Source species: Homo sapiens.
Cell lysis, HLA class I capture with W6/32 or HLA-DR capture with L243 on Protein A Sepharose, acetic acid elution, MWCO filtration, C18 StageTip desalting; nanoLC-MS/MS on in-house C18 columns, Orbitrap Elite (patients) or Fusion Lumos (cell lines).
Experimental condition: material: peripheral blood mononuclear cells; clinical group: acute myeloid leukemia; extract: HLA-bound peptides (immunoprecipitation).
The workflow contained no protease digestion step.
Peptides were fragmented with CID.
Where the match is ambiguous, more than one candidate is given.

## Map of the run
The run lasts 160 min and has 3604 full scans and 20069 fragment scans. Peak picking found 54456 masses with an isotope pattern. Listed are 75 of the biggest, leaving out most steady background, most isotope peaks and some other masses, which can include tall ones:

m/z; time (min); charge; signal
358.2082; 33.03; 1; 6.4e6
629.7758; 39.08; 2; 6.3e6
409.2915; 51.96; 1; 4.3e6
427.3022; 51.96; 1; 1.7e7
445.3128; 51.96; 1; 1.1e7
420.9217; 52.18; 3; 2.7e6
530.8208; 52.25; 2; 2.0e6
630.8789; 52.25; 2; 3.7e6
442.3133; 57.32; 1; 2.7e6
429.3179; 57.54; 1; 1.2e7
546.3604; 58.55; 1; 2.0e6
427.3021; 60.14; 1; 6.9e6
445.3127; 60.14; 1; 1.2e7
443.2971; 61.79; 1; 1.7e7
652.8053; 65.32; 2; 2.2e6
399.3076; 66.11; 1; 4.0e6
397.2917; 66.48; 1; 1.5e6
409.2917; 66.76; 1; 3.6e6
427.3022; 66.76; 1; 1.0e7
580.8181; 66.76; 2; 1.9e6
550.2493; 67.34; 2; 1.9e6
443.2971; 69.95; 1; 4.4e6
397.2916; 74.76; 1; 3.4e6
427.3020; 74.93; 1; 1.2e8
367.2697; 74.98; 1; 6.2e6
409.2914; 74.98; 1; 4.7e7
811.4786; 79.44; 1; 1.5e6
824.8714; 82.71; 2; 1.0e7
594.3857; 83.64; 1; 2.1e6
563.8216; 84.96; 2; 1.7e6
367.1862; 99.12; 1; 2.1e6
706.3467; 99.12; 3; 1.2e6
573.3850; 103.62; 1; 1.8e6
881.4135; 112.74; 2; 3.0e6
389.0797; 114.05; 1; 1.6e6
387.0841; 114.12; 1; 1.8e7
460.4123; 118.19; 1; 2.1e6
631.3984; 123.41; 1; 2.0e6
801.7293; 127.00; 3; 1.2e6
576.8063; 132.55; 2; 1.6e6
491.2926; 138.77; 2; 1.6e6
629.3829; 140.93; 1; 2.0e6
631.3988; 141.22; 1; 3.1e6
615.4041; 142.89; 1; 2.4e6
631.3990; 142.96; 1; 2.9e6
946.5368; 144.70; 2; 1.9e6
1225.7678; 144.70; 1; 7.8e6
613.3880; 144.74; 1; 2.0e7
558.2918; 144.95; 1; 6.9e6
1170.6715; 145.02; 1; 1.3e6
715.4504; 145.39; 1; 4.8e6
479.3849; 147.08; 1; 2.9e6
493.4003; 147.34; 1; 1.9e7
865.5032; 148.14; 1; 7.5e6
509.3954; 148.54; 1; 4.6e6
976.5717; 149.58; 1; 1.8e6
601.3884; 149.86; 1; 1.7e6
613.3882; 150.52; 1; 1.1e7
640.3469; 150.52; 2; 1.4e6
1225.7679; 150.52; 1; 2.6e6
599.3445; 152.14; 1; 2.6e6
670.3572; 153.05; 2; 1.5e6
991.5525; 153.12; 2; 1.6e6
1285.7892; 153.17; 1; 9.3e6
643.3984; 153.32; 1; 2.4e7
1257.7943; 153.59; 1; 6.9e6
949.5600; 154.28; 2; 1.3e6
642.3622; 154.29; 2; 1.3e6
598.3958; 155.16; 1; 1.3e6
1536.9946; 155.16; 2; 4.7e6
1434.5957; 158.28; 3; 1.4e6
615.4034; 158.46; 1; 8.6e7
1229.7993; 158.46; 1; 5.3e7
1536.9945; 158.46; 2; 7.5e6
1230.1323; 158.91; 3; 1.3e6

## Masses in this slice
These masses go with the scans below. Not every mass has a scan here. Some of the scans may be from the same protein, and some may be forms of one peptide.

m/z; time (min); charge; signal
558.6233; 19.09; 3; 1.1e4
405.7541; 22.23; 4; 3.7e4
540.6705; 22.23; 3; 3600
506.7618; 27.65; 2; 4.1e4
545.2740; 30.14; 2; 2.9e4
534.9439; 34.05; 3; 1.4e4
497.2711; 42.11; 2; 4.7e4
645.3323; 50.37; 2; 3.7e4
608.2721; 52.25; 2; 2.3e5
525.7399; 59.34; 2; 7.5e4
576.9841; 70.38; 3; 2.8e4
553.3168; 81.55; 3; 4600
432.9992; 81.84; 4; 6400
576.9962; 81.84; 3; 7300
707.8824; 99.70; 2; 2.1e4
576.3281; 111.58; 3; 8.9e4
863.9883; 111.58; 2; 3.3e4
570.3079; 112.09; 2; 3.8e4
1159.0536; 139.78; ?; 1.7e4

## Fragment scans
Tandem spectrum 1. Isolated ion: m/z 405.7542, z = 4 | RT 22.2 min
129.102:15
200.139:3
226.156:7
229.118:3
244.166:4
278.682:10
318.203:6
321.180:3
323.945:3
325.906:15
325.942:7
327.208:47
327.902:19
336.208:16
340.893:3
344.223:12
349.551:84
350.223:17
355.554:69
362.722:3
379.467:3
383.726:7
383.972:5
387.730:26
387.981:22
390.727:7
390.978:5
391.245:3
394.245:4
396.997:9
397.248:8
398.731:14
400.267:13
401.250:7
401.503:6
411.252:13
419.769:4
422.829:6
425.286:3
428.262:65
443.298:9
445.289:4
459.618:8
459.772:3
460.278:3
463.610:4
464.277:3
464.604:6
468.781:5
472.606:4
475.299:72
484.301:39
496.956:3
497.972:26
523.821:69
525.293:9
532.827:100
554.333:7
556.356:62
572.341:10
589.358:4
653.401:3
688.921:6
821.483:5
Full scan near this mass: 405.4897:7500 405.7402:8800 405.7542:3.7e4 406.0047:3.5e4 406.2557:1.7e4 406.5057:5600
Annotation: y2 +PK = 244.166 | y4 +AK = 443.298 | y5 +E = 572.341 | y6++ +V = 336.208 | y9++ +PAK = 484.301 | y10++ +P = 532.827 | y10+++ = 355.554 | b4 = 428.262 | b5 +K = 556.356 | b5++ = 278.682 | b6++ +P = 327.208 | b8++ +PA = 411.252 | b9++ +K = 475.299 | b10+++ +V = 350.223 | b11++ +E = 589.358 | b13++ +AK = 688.921 | b13+++ = 459.618 | y1-H2O = 129.102 | y2-H2O = 226.156 | y4-H2O = 425.286 | y5-H2O = 554.333 | y10-H2O++ = 523.821 | b6-H2O++ = 318.203 | a4 = 400.267 | p-H2O++++ = 401.250 | int. AK = 200.139 | int. VE = 229.118 | int. AKPP = 394.245 | p-H2O++++ M+1 = 401.503
Ranked matches: {"RLSAKPPAKVEAKPK": 0.99}

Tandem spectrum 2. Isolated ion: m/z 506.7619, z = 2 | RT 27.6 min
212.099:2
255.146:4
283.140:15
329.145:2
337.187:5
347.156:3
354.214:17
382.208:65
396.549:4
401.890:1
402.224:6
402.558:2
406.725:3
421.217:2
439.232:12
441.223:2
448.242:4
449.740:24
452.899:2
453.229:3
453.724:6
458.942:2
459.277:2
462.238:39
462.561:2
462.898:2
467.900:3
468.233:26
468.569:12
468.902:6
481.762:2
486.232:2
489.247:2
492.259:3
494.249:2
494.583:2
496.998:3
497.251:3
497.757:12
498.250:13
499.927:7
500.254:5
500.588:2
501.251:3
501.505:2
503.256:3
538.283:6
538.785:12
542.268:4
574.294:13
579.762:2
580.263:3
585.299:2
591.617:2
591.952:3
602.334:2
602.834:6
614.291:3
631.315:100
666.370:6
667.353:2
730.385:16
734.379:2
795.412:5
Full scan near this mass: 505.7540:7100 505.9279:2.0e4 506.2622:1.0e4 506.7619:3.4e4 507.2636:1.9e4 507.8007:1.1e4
Annotation: y3 +EQA = 347.156 | y4 +R = 503.256 | y5 +A = 574.294 | y6 +G = 631.315 | y7 +V = 730.385 | y9++ +PA = 449.740 | b4 = 283.140 | b5 +V = 382.208 | b6 +G = 439.232 | b8 +AR = 666.370 | b9 +E = 795.412 | b10++ +Q = 462.238 | y3-H2O = 329.145 | y4-NH3 = 486.232 | y6-NH3 = 614.291 | y9-NH3++ = 441.223 | b6-H2O = 421.217 | b7-H2O = 492.259 | b10-H2O++ = 453.229 | b10-NH3++ = 453.724 | a4 = 255.146 | a5 = 354.214 | p-H2O++ = 497.757 | p-NH3++ = 498.250
Ranked matches: {"GGPAVGAREQA": 0.99}

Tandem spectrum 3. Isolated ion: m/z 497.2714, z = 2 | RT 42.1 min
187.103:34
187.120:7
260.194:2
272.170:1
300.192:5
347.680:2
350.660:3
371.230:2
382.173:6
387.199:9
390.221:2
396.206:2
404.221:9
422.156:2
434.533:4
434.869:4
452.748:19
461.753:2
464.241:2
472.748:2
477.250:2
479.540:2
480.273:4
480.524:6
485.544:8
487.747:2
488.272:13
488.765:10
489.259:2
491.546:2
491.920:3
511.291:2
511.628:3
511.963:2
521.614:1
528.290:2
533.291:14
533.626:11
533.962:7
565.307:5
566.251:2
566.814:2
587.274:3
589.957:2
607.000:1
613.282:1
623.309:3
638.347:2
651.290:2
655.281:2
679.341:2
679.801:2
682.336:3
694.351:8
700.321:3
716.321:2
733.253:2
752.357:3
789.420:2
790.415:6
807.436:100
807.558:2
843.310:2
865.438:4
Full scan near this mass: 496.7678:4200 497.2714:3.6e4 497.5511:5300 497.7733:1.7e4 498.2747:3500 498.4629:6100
Annotation: y3 +LPA = 300.192 | y6 +GHE = 623.309 | y7 +E = 752.357 | y8 +L = 865.438 | b3 +KLE = 371.230 | b5 +GH = 565.307 | b6 +E = 694.351 | b6++ = 347.680 | b7 +L = 807.436 | b7++ = 404.221 | b8++ +P = 452.748 | b7-H2O = 789.420 | b7-NH3 = 790.415 | p-H2O++ = 488.272 | p-NH3++ = 488.765
Ranked matches: {"KLEGHELPA": 0.99}

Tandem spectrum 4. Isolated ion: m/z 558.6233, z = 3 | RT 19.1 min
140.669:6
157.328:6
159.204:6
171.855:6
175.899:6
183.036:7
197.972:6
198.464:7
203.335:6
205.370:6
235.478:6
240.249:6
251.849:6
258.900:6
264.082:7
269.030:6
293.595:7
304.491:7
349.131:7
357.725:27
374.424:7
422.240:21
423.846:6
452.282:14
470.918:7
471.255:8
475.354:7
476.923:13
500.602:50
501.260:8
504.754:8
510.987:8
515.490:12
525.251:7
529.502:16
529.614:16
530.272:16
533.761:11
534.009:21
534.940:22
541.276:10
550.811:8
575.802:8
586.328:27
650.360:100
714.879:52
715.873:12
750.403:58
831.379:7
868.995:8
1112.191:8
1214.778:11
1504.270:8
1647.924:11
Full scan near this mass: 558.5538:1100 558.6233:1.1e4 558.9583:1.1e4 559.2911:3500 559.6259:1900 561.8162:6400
Annotation: y6++ = 357.725 | y7++ +E = 422.240 | y9++ +KE = 550.811 | y10++ +A = 586.328 | y12++ +GA = 650.360 | y13++ +E = 714.879 | y13+++ = 476.923 | y14++ +A = 750.403 | y14+++ = 500.602 | y15+++ +S = 529.614 | b9 = 831.379
Ranked matches: {"SSAEGAAKEEPKRRSA": 0.90}

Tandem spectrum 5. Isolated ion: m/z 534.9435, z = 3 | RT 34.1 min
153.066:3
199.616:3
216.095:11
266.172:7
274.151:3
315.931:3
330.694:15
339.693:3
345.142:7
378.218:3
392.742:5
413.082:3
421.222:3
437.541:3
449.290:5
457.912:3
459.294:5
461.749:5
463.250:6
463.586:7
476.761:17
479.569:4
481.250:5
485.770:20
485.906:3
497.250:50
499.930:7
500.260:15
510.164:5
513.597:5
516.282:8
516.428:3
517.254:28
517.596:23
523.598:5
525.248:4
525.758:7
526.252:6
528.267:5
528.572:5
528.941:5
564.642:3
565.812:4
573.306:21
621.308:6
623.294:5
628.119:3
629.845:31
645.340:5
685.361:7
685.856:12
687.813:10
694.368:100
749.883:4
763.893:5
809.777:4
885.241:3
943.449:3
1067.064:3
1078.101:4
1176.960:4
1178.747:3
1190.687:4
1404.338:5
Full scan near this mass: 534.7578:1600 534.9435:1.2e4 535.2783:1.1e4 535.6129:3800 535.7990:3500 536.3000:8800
Annotation: y4++ = 266.172 | y5++ +E = 330.694 | y8++ +KNE = 516.282 | y9++ +N = 573.306 | y10++ +I = 629.845 | y11++ +E = 694.368 | y11+++ = 463.250 | b2 +SQ = 216.095 | b3 +E = 345.142 | b8 = 943.449 | y11-H2O++ = 685.361 | y11-NH3++ = 685.856 | y12-NH3++ = 749.883 | p-H2O+++ = 528.941 | y11+++ M+1 = 463.586
Ranked matches: {"SQEINKNEERRSI": 0.99}

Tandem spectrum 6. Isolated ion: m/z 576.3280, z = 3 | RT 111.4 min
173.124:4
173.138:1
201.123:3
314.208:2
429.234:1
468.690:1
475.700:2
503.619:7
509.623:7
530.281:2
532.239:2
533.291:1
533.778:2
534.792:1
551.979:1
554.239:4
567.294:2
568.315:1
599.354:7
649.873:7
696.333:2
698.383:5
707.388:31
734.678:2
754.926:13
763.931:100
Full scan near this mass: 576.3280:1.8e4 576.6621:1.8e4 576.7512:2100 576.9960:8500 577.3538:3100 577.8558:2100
Annotation: y11++ = 599.354 | y12++ +T = 649.873 | y13++ +D = 707.388 | y14++ +I = 763.931 | y14+++ = 509.623 | b2 +SI = 201.123 | b3 +I = 314.208 | b4 +D = 429.234 | b5 +T = 530.281 | y13-H2O++ = 698.383 | y14-H2O++ = 754.926
Ranked matches: {"SIIDTPGILSGEKQRI": 0.90}

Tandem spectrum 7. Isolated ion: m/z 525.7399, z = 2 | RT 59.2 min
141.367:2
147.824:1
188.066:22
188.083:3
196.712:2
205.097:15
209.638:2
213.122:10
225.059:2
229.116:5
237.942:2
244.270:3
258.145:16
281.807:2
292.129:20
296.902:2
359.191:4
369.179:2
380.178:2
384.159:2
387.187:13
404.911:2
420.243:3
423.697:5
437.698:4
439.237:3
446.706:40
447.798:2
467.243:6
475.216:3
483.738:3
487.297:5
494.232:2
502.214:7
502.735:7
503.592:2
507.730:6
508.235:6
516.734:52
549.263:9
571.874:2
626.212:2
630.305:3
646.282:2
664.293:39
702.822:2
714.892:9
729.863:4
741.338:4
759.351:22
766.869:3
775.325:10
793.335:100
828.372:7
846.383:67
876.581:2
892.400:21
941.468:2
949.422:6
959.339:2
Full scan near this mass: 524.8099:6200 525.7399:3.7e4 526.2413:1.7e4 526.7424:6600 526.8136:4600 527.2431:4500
Annotation: y1 +W = 205.097 | y2 +S = 292.129 | y4 +KE = 549.263 | y5 +D = 664.293 | y6 +E = 793.335 | y7 +V = 892.400 | y7++ = 446.706 | y8 +G = 949.422 | y8++ = 475.216 | b3 +TGV = 258.145 | b4 +E = 387.187 | b5 +D = 502.214 | b6 +K = 630.305 | b7 +E = 759.351 | b7++ = 380.178 | b8 +S = 846.383 | b8++ = 423.697 | y5-H2O = 646.282 | y6-H2O = 775.325 | y7-H2O++ = 437.698 | b4-H2O = 369.179 | b7-H2O = 741.338 | b8-H2O = 828.372 | a4 = 359.191 | p-H2O++ = 516.734 | int. VE = 229.116
Ranked matches: {"TGVEDKESW": 0.99}

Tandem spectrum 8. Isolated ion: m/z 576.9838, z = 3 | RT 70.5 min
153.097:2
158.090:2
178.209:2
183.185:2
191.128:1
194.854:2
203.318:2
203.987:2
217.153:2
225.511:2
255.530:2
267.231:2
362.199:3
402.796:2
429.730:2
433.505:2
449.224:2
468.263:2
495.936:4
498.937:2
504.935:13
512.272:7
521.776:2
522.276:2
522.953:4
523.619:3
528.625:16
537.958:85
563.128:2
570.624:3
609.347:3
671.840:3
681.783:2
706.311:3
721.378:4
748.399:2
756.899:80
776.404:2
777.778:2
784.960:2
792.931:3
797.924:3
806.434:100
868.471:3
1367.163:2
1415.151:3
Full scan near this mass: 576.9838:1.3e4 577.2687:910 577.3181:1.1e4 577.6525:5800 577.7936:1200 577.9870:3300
Annotation: y2 +VV = 217.153 | b5 = 609.347 | b6++ +N = 362.199 | b9++ +YGV = 521.776 | b12++ +KGD = 671.840 | b13++ +V = 721.378 | b14++ +A = 756.899 | b15++ +V = 806.434 | b15-NH3++ = 797.924 | b9++ M+1 = 522.276
Ranked matches: {"TRTHINYGVKGDVAVV": 0.90}

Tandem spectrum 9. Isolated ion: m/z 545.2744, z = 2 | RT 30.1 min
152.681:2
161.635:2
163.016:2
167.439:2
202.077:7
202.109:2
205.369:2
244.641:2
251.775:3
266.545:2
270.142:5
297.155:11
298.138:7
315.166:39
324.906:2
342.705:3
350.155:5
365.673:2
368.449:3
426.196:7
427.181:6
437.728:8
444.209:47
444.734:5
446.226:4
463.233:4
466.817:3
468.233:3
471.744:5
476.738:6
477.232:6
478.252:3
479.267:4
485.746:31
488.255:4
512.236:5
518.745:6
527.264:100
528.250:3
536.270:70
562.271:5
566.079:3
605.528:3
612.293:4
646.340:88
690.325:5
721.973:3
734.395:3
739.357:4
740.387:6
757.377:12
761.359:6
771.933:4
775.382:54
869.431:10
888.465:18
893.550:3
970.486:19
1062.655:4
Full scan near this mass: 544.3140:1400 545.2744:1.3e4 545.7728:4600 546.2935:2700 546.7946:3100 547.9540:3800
Annotation: y3 +ETT = 350.155 | y4 +K = 478.252 | y6 +PA = 646.340 | y7 +E = 775.382 | y8 +I = 888.465 | y8++ = 444.734 | y9++ +S = 488.255 | b3 +NSI = 315.166 | b4 +E = 444.209 | b6 +PA = 612.293 | b7 +K = 740.387 | b8 +E = 869.431 | b9 +T = 970.486 | b9++ = 485.746 | y7-H2O = 757.377 | b3-H2O = 297.155 | b3-NH3 = 298.138 | b4-H2O = 426.196 | b4-NH3 = 427.181 | b9-H2O++ = 476.738 | b9-NH3++ = 477.232 | p-H2O++ = 536.270
Ranked matches: {"NSIEPAKETT": 0.99}

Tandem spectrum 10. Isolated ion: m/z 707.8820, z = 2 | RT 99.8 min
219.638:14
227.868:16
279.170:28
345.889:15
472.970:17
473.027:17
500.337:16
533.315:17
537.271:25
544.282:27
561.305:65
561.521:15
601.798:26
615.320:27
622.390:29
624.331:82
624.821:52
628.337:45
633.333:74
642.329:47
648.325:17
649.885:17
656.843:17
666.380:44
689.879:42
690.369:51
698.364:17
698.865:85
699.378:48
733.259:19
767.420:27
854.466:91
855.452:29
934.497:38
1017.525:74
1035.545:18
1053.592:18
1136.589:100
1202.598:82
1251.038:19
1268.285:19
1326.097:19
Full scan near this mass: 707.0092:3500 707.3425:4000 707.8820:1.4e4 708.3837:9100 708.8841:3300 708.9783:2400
Annotation: y2 +FI = 279.170 | y6 = 666.380 | y7 +T = 767.420 | y8 +S = 854.466 | y9 +Y = 1017.525 | y11 +GQ = 1202.598 | y11++ = 601.798 | b5 = 561.305 | b6 +S = 648.325 | b9 +TGK = 934.497 | b10 +T = 1035.545 | b11 +T = 1136.589 | b12++ +F = 642.329 | b5-NH3 = 544.282 | b12-H2O++ = 633.333 | p-H2O++ = 698.865 | p-NH3++ = 699.378
Ranked matches: {"LVGQYSTGKTTFI": 0.99}

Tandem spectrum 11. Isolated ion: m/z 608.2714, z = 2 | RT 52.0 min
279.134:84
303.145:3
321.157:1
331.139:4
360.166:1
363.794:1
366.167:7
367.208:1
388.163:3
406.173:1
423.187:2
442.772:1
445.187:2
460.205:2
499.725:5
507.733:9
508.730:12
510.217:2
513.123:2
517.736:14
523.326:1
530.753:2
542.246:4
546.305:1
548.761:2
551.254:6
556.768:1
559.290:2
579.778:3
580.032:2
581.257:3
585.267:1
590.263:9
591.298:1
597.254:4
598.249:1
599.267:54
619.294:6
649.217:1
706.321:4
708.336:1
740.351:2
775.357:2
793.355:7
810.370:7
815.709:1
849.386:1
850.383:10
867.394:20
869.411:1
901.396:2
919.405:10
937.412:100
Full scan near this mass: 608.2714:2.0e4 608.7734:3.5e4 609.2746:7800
Annotation: no ion series assigned
Ranked matches: no reliable match
Some peaks fit a peptide that may have been co-isolated: GGSFGGRSSGSPY/2 at m/z 608.27, with y2 = 279.134 | y3 = 366.167 | b5 = 406.173 | y4 = 423.187 | y5 = 510.217 | y6 = 597.254 | b7 = 619.294 | b9 = 793.355 | y8 = 810.370 | b10 = 850.383 | y9 = 867.394 | b11 = 937.412

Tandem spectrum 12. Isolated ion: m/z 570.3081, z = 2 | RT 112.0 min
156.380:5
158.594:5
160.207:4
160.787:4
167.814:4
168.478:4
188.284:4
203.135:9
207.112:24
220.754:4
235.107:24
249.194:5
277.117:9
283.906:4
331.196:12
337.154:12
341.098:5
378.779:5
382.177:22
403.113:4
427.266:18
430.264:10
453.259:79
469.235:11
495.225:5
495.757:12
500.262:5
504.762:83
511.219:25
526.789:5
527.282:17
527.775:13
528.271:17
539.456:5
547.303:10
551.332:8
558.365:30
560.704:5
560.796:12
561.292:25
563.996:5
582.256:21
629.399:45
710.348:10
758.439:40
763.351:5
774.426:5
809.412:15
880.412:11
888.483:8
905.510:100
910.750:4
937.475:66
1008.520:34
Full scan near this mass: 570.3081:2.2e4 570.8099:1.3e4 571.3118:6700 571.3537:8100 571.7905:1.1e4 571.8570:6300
Annotation: y2 +AI = 203.135 | y3 +Q = 331.196 | y4 +V = 430.264 | y5 +K = 558.365 | y6 +A = 629.399 | y7 +E = 758.439 | y8 +F = 905.510 | y8++ = 453.259 | y9++ +F = 526.789 | b2 +SF = 235.107 | b3 +F = 382.177 | b4 +E = 511.219 | b5 +A = 582.256 | b6 +K = 710.348 | b7 +V = 809.412 | b8 +Q = 937.475 | b8++ = 469.235 | b9 +A = 1008.520 | b9++ = 504.762 | y8-NH3 = 888.483 | b9-H2O++ = 495.757 | a2 = 207.112 | int. FE = 277.117 | int. AKVQ = 427.266 | int. FFEA = 495.225
Ranked matches: {"SFFEAKVQAI": 0.99}

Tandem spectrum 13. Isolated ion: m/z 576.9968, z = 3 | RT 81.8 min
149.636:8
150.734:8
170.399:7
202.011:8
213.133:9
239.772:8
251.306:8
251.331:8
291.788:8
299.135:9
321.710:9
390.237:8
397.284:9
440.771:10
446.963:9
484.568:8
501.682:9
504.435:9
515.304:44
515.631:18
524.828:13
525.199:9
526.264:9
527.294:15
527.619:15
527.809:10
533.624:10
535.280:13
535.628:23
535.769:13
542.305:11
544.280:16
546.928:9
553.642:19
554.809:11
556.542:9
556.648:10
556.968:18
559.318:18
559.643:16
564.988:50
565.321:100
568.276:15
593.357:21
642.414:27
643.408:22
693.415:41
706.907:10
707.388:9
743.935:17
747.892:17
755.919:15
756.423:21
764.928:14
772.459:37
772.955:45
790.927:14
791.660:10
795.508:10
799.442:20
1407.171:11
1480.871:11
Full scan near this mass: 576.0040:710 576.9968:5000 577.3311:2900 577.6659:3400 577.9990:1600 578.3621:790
Annotation: y6 = 642.414 | y6++ = 321.710 | y7++ +H = 390.237 | y10++ +VGI = 524.828 | y11++ +H = 593.357 | y13++ +TV = 693.415 | y14++ +T = 743.935 | y15++ +G = 772.459 | y15+++ = 515.304 | b6 = 544.280 | b16++ = 799.442 | b6-H2O = 526.264 | b11-H2O++ = 535.280 | b11-NH3++ = 535.769 | b16-NH3++ = 790.927 | y15++ M+1 = 772.955
Ranked matches: {"ANGTTVHVGIHPSKVVI": 0.99}

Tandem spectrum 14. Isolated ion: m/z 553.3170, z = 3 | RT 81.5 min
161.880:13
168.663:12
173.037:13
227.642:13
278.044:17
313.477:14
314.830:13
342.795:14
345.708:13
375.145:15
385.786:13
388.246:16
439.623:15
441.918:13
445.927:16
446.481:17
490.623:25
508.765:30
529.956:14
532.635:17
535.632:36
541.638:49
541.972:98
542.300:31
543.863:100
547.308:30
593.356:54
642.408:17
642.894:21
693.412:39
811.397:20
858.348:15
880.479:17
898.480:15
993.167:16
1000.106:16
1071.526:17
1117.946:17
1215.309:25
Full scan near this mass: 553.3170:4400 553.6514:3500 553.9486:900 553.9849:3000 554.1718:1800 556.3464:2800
Relative to scan 13, the neutral mass is about 71.04 Da lighter. Recurring here: that scan's y6, y11++ and y13++.
Annotation: y6 = 642.408 | y11++ = 593.356 | y12++ +V = 642.894 | y13++ +T = 693.412 | b10++ = 508.765 | p-H2O+++ = 547.308
Ranked matches: {"NGTTVHVGIHPSKVVI": 0.90}

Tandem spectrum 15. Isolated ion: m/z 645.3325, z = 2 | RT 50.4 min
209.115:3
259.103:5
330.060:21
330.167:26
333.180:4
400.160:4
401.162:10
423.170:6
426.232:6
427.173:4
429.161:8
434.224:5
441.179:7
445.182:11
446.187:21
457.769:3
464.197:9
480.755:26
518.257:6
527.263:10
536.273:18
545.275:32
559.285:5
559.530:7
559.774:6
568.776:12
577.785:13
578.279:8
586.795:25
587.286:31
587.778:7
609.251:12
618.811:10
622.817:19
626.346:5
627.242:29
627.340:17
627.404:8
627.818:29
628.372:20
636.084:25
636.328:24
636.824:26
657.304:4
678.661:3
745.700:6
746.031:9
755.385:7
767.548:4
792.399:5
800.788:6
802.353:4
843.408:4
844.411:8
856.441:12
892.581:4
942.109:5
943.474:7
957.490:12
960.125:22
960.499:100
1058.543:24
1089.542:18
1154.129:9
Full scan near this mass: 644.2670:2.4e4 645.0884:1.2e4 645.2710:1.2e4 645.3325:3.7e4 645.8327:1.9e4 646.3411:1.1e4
Annotation: y3 +TNV = 333.180 | y4 +T = 434.224 | y7 +KET = 792.399 | y9 +PA = 960.499 | y9++ = 480.755 | y10 +E = 1089.542 | y10++ = 545.275 | b3 +SIE = 330.167 | b6 +PAK = 626.346 | b7 +E = 755.385 | b8 +T = 856.441 | b9 +T = 957.490 | b10 +T = 1058.543 | b11++ +N = 586.795 | y9-NH3 = 943.474 | y10-H2O++ = 536.273 | b11-H2O++ = 577.785 | b11-NH3++ = 578.279 | p-H2O++ = 636.328 | p-NH3++ = 636.824 | int. EPAK = 426.232
Ranked matches: {"SIEPAKETTTNV": 0.99}

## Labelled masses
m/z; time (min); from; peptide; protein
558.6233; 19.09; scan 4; SSAEGAAKEEPKRRSA; HMGN1
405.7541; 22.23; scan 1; RLSAKPPAKVEAKPK; HMGN1
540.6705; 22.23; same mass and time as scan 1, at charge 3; RLSAKPPAKVEAKPK; HMGN1
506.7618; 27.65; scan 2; GGPAVGAREQA; ATP6V1B2
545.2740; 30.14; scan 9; NSIEPAKETT; SLC2A14 (or a close relative)
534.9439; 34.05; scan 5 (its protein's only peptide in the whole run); SQEINKNEERRSI; LCP2 (rests on one peptide)
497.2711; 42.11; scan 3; KLEGHELPA; EHD1
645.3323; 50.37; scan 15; SIEPAKETTTNV; SLC2A14 (or a close relative)
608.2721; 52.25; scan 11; not assigned; -
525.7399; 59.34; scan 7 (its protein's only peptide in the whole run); TGVEDKESW; TKT (rests on one peptide)
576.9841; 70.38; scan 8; TRTHINYGVKGDVAVV; HADHA
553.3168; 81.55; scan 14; NGTTVHVGIHPSKVVI; RPL26L1 (or a close relative)
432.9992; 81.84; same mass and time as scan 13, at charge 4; ANGTTVHVGIHPSKVVI; RPL26L1 (or a close relative)
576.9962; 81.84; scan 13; ANGTTVHVGIHPSKVVI; RPL26L1 (or a close relative)
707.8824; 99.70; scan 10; LVGQYSTGKTTFI; EHD1 (or a close relative)
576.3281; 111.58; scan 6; SIIDTPGILSGEKQRI; EHD1
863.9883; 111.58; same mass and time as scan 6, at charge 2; SIIDTPGILSGEKQRI; EHD1
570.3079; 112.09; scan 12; SFFEAKVQAI; EFHD2
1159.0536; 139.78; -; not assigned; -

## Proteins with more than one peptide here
- Scans 1 and 4: 2 peptides of Non-histone chromosomal protein HMG-14 (HMGN1, P05114). These scans cover residues 7-37 of its 100 residues.
- Scans 3, 6 and 10: 3 peptides of EH domain-containing protein 1 (EHD1, Q9H4M9). These scans cover residues 63-75, 150-165 and 511-519 of its 534 residues. 1 of the peptides could also come from a close relative.
- Scans 9 and 15: 2 peptides of Solute carrier family 2, facilitated glucose transporter member 14 (SLC2A14, Q8TDB8). These scans cover residues 508-520 of its 520 residues. Each could also come from a close relative.
- Scans 13 and 14: 2 peptides of Ribosomal protein uL24-like (RPL26L1, Q9UNX3). These scans cover residues 90-106 of its 145 residues. Each could also come from a close relative.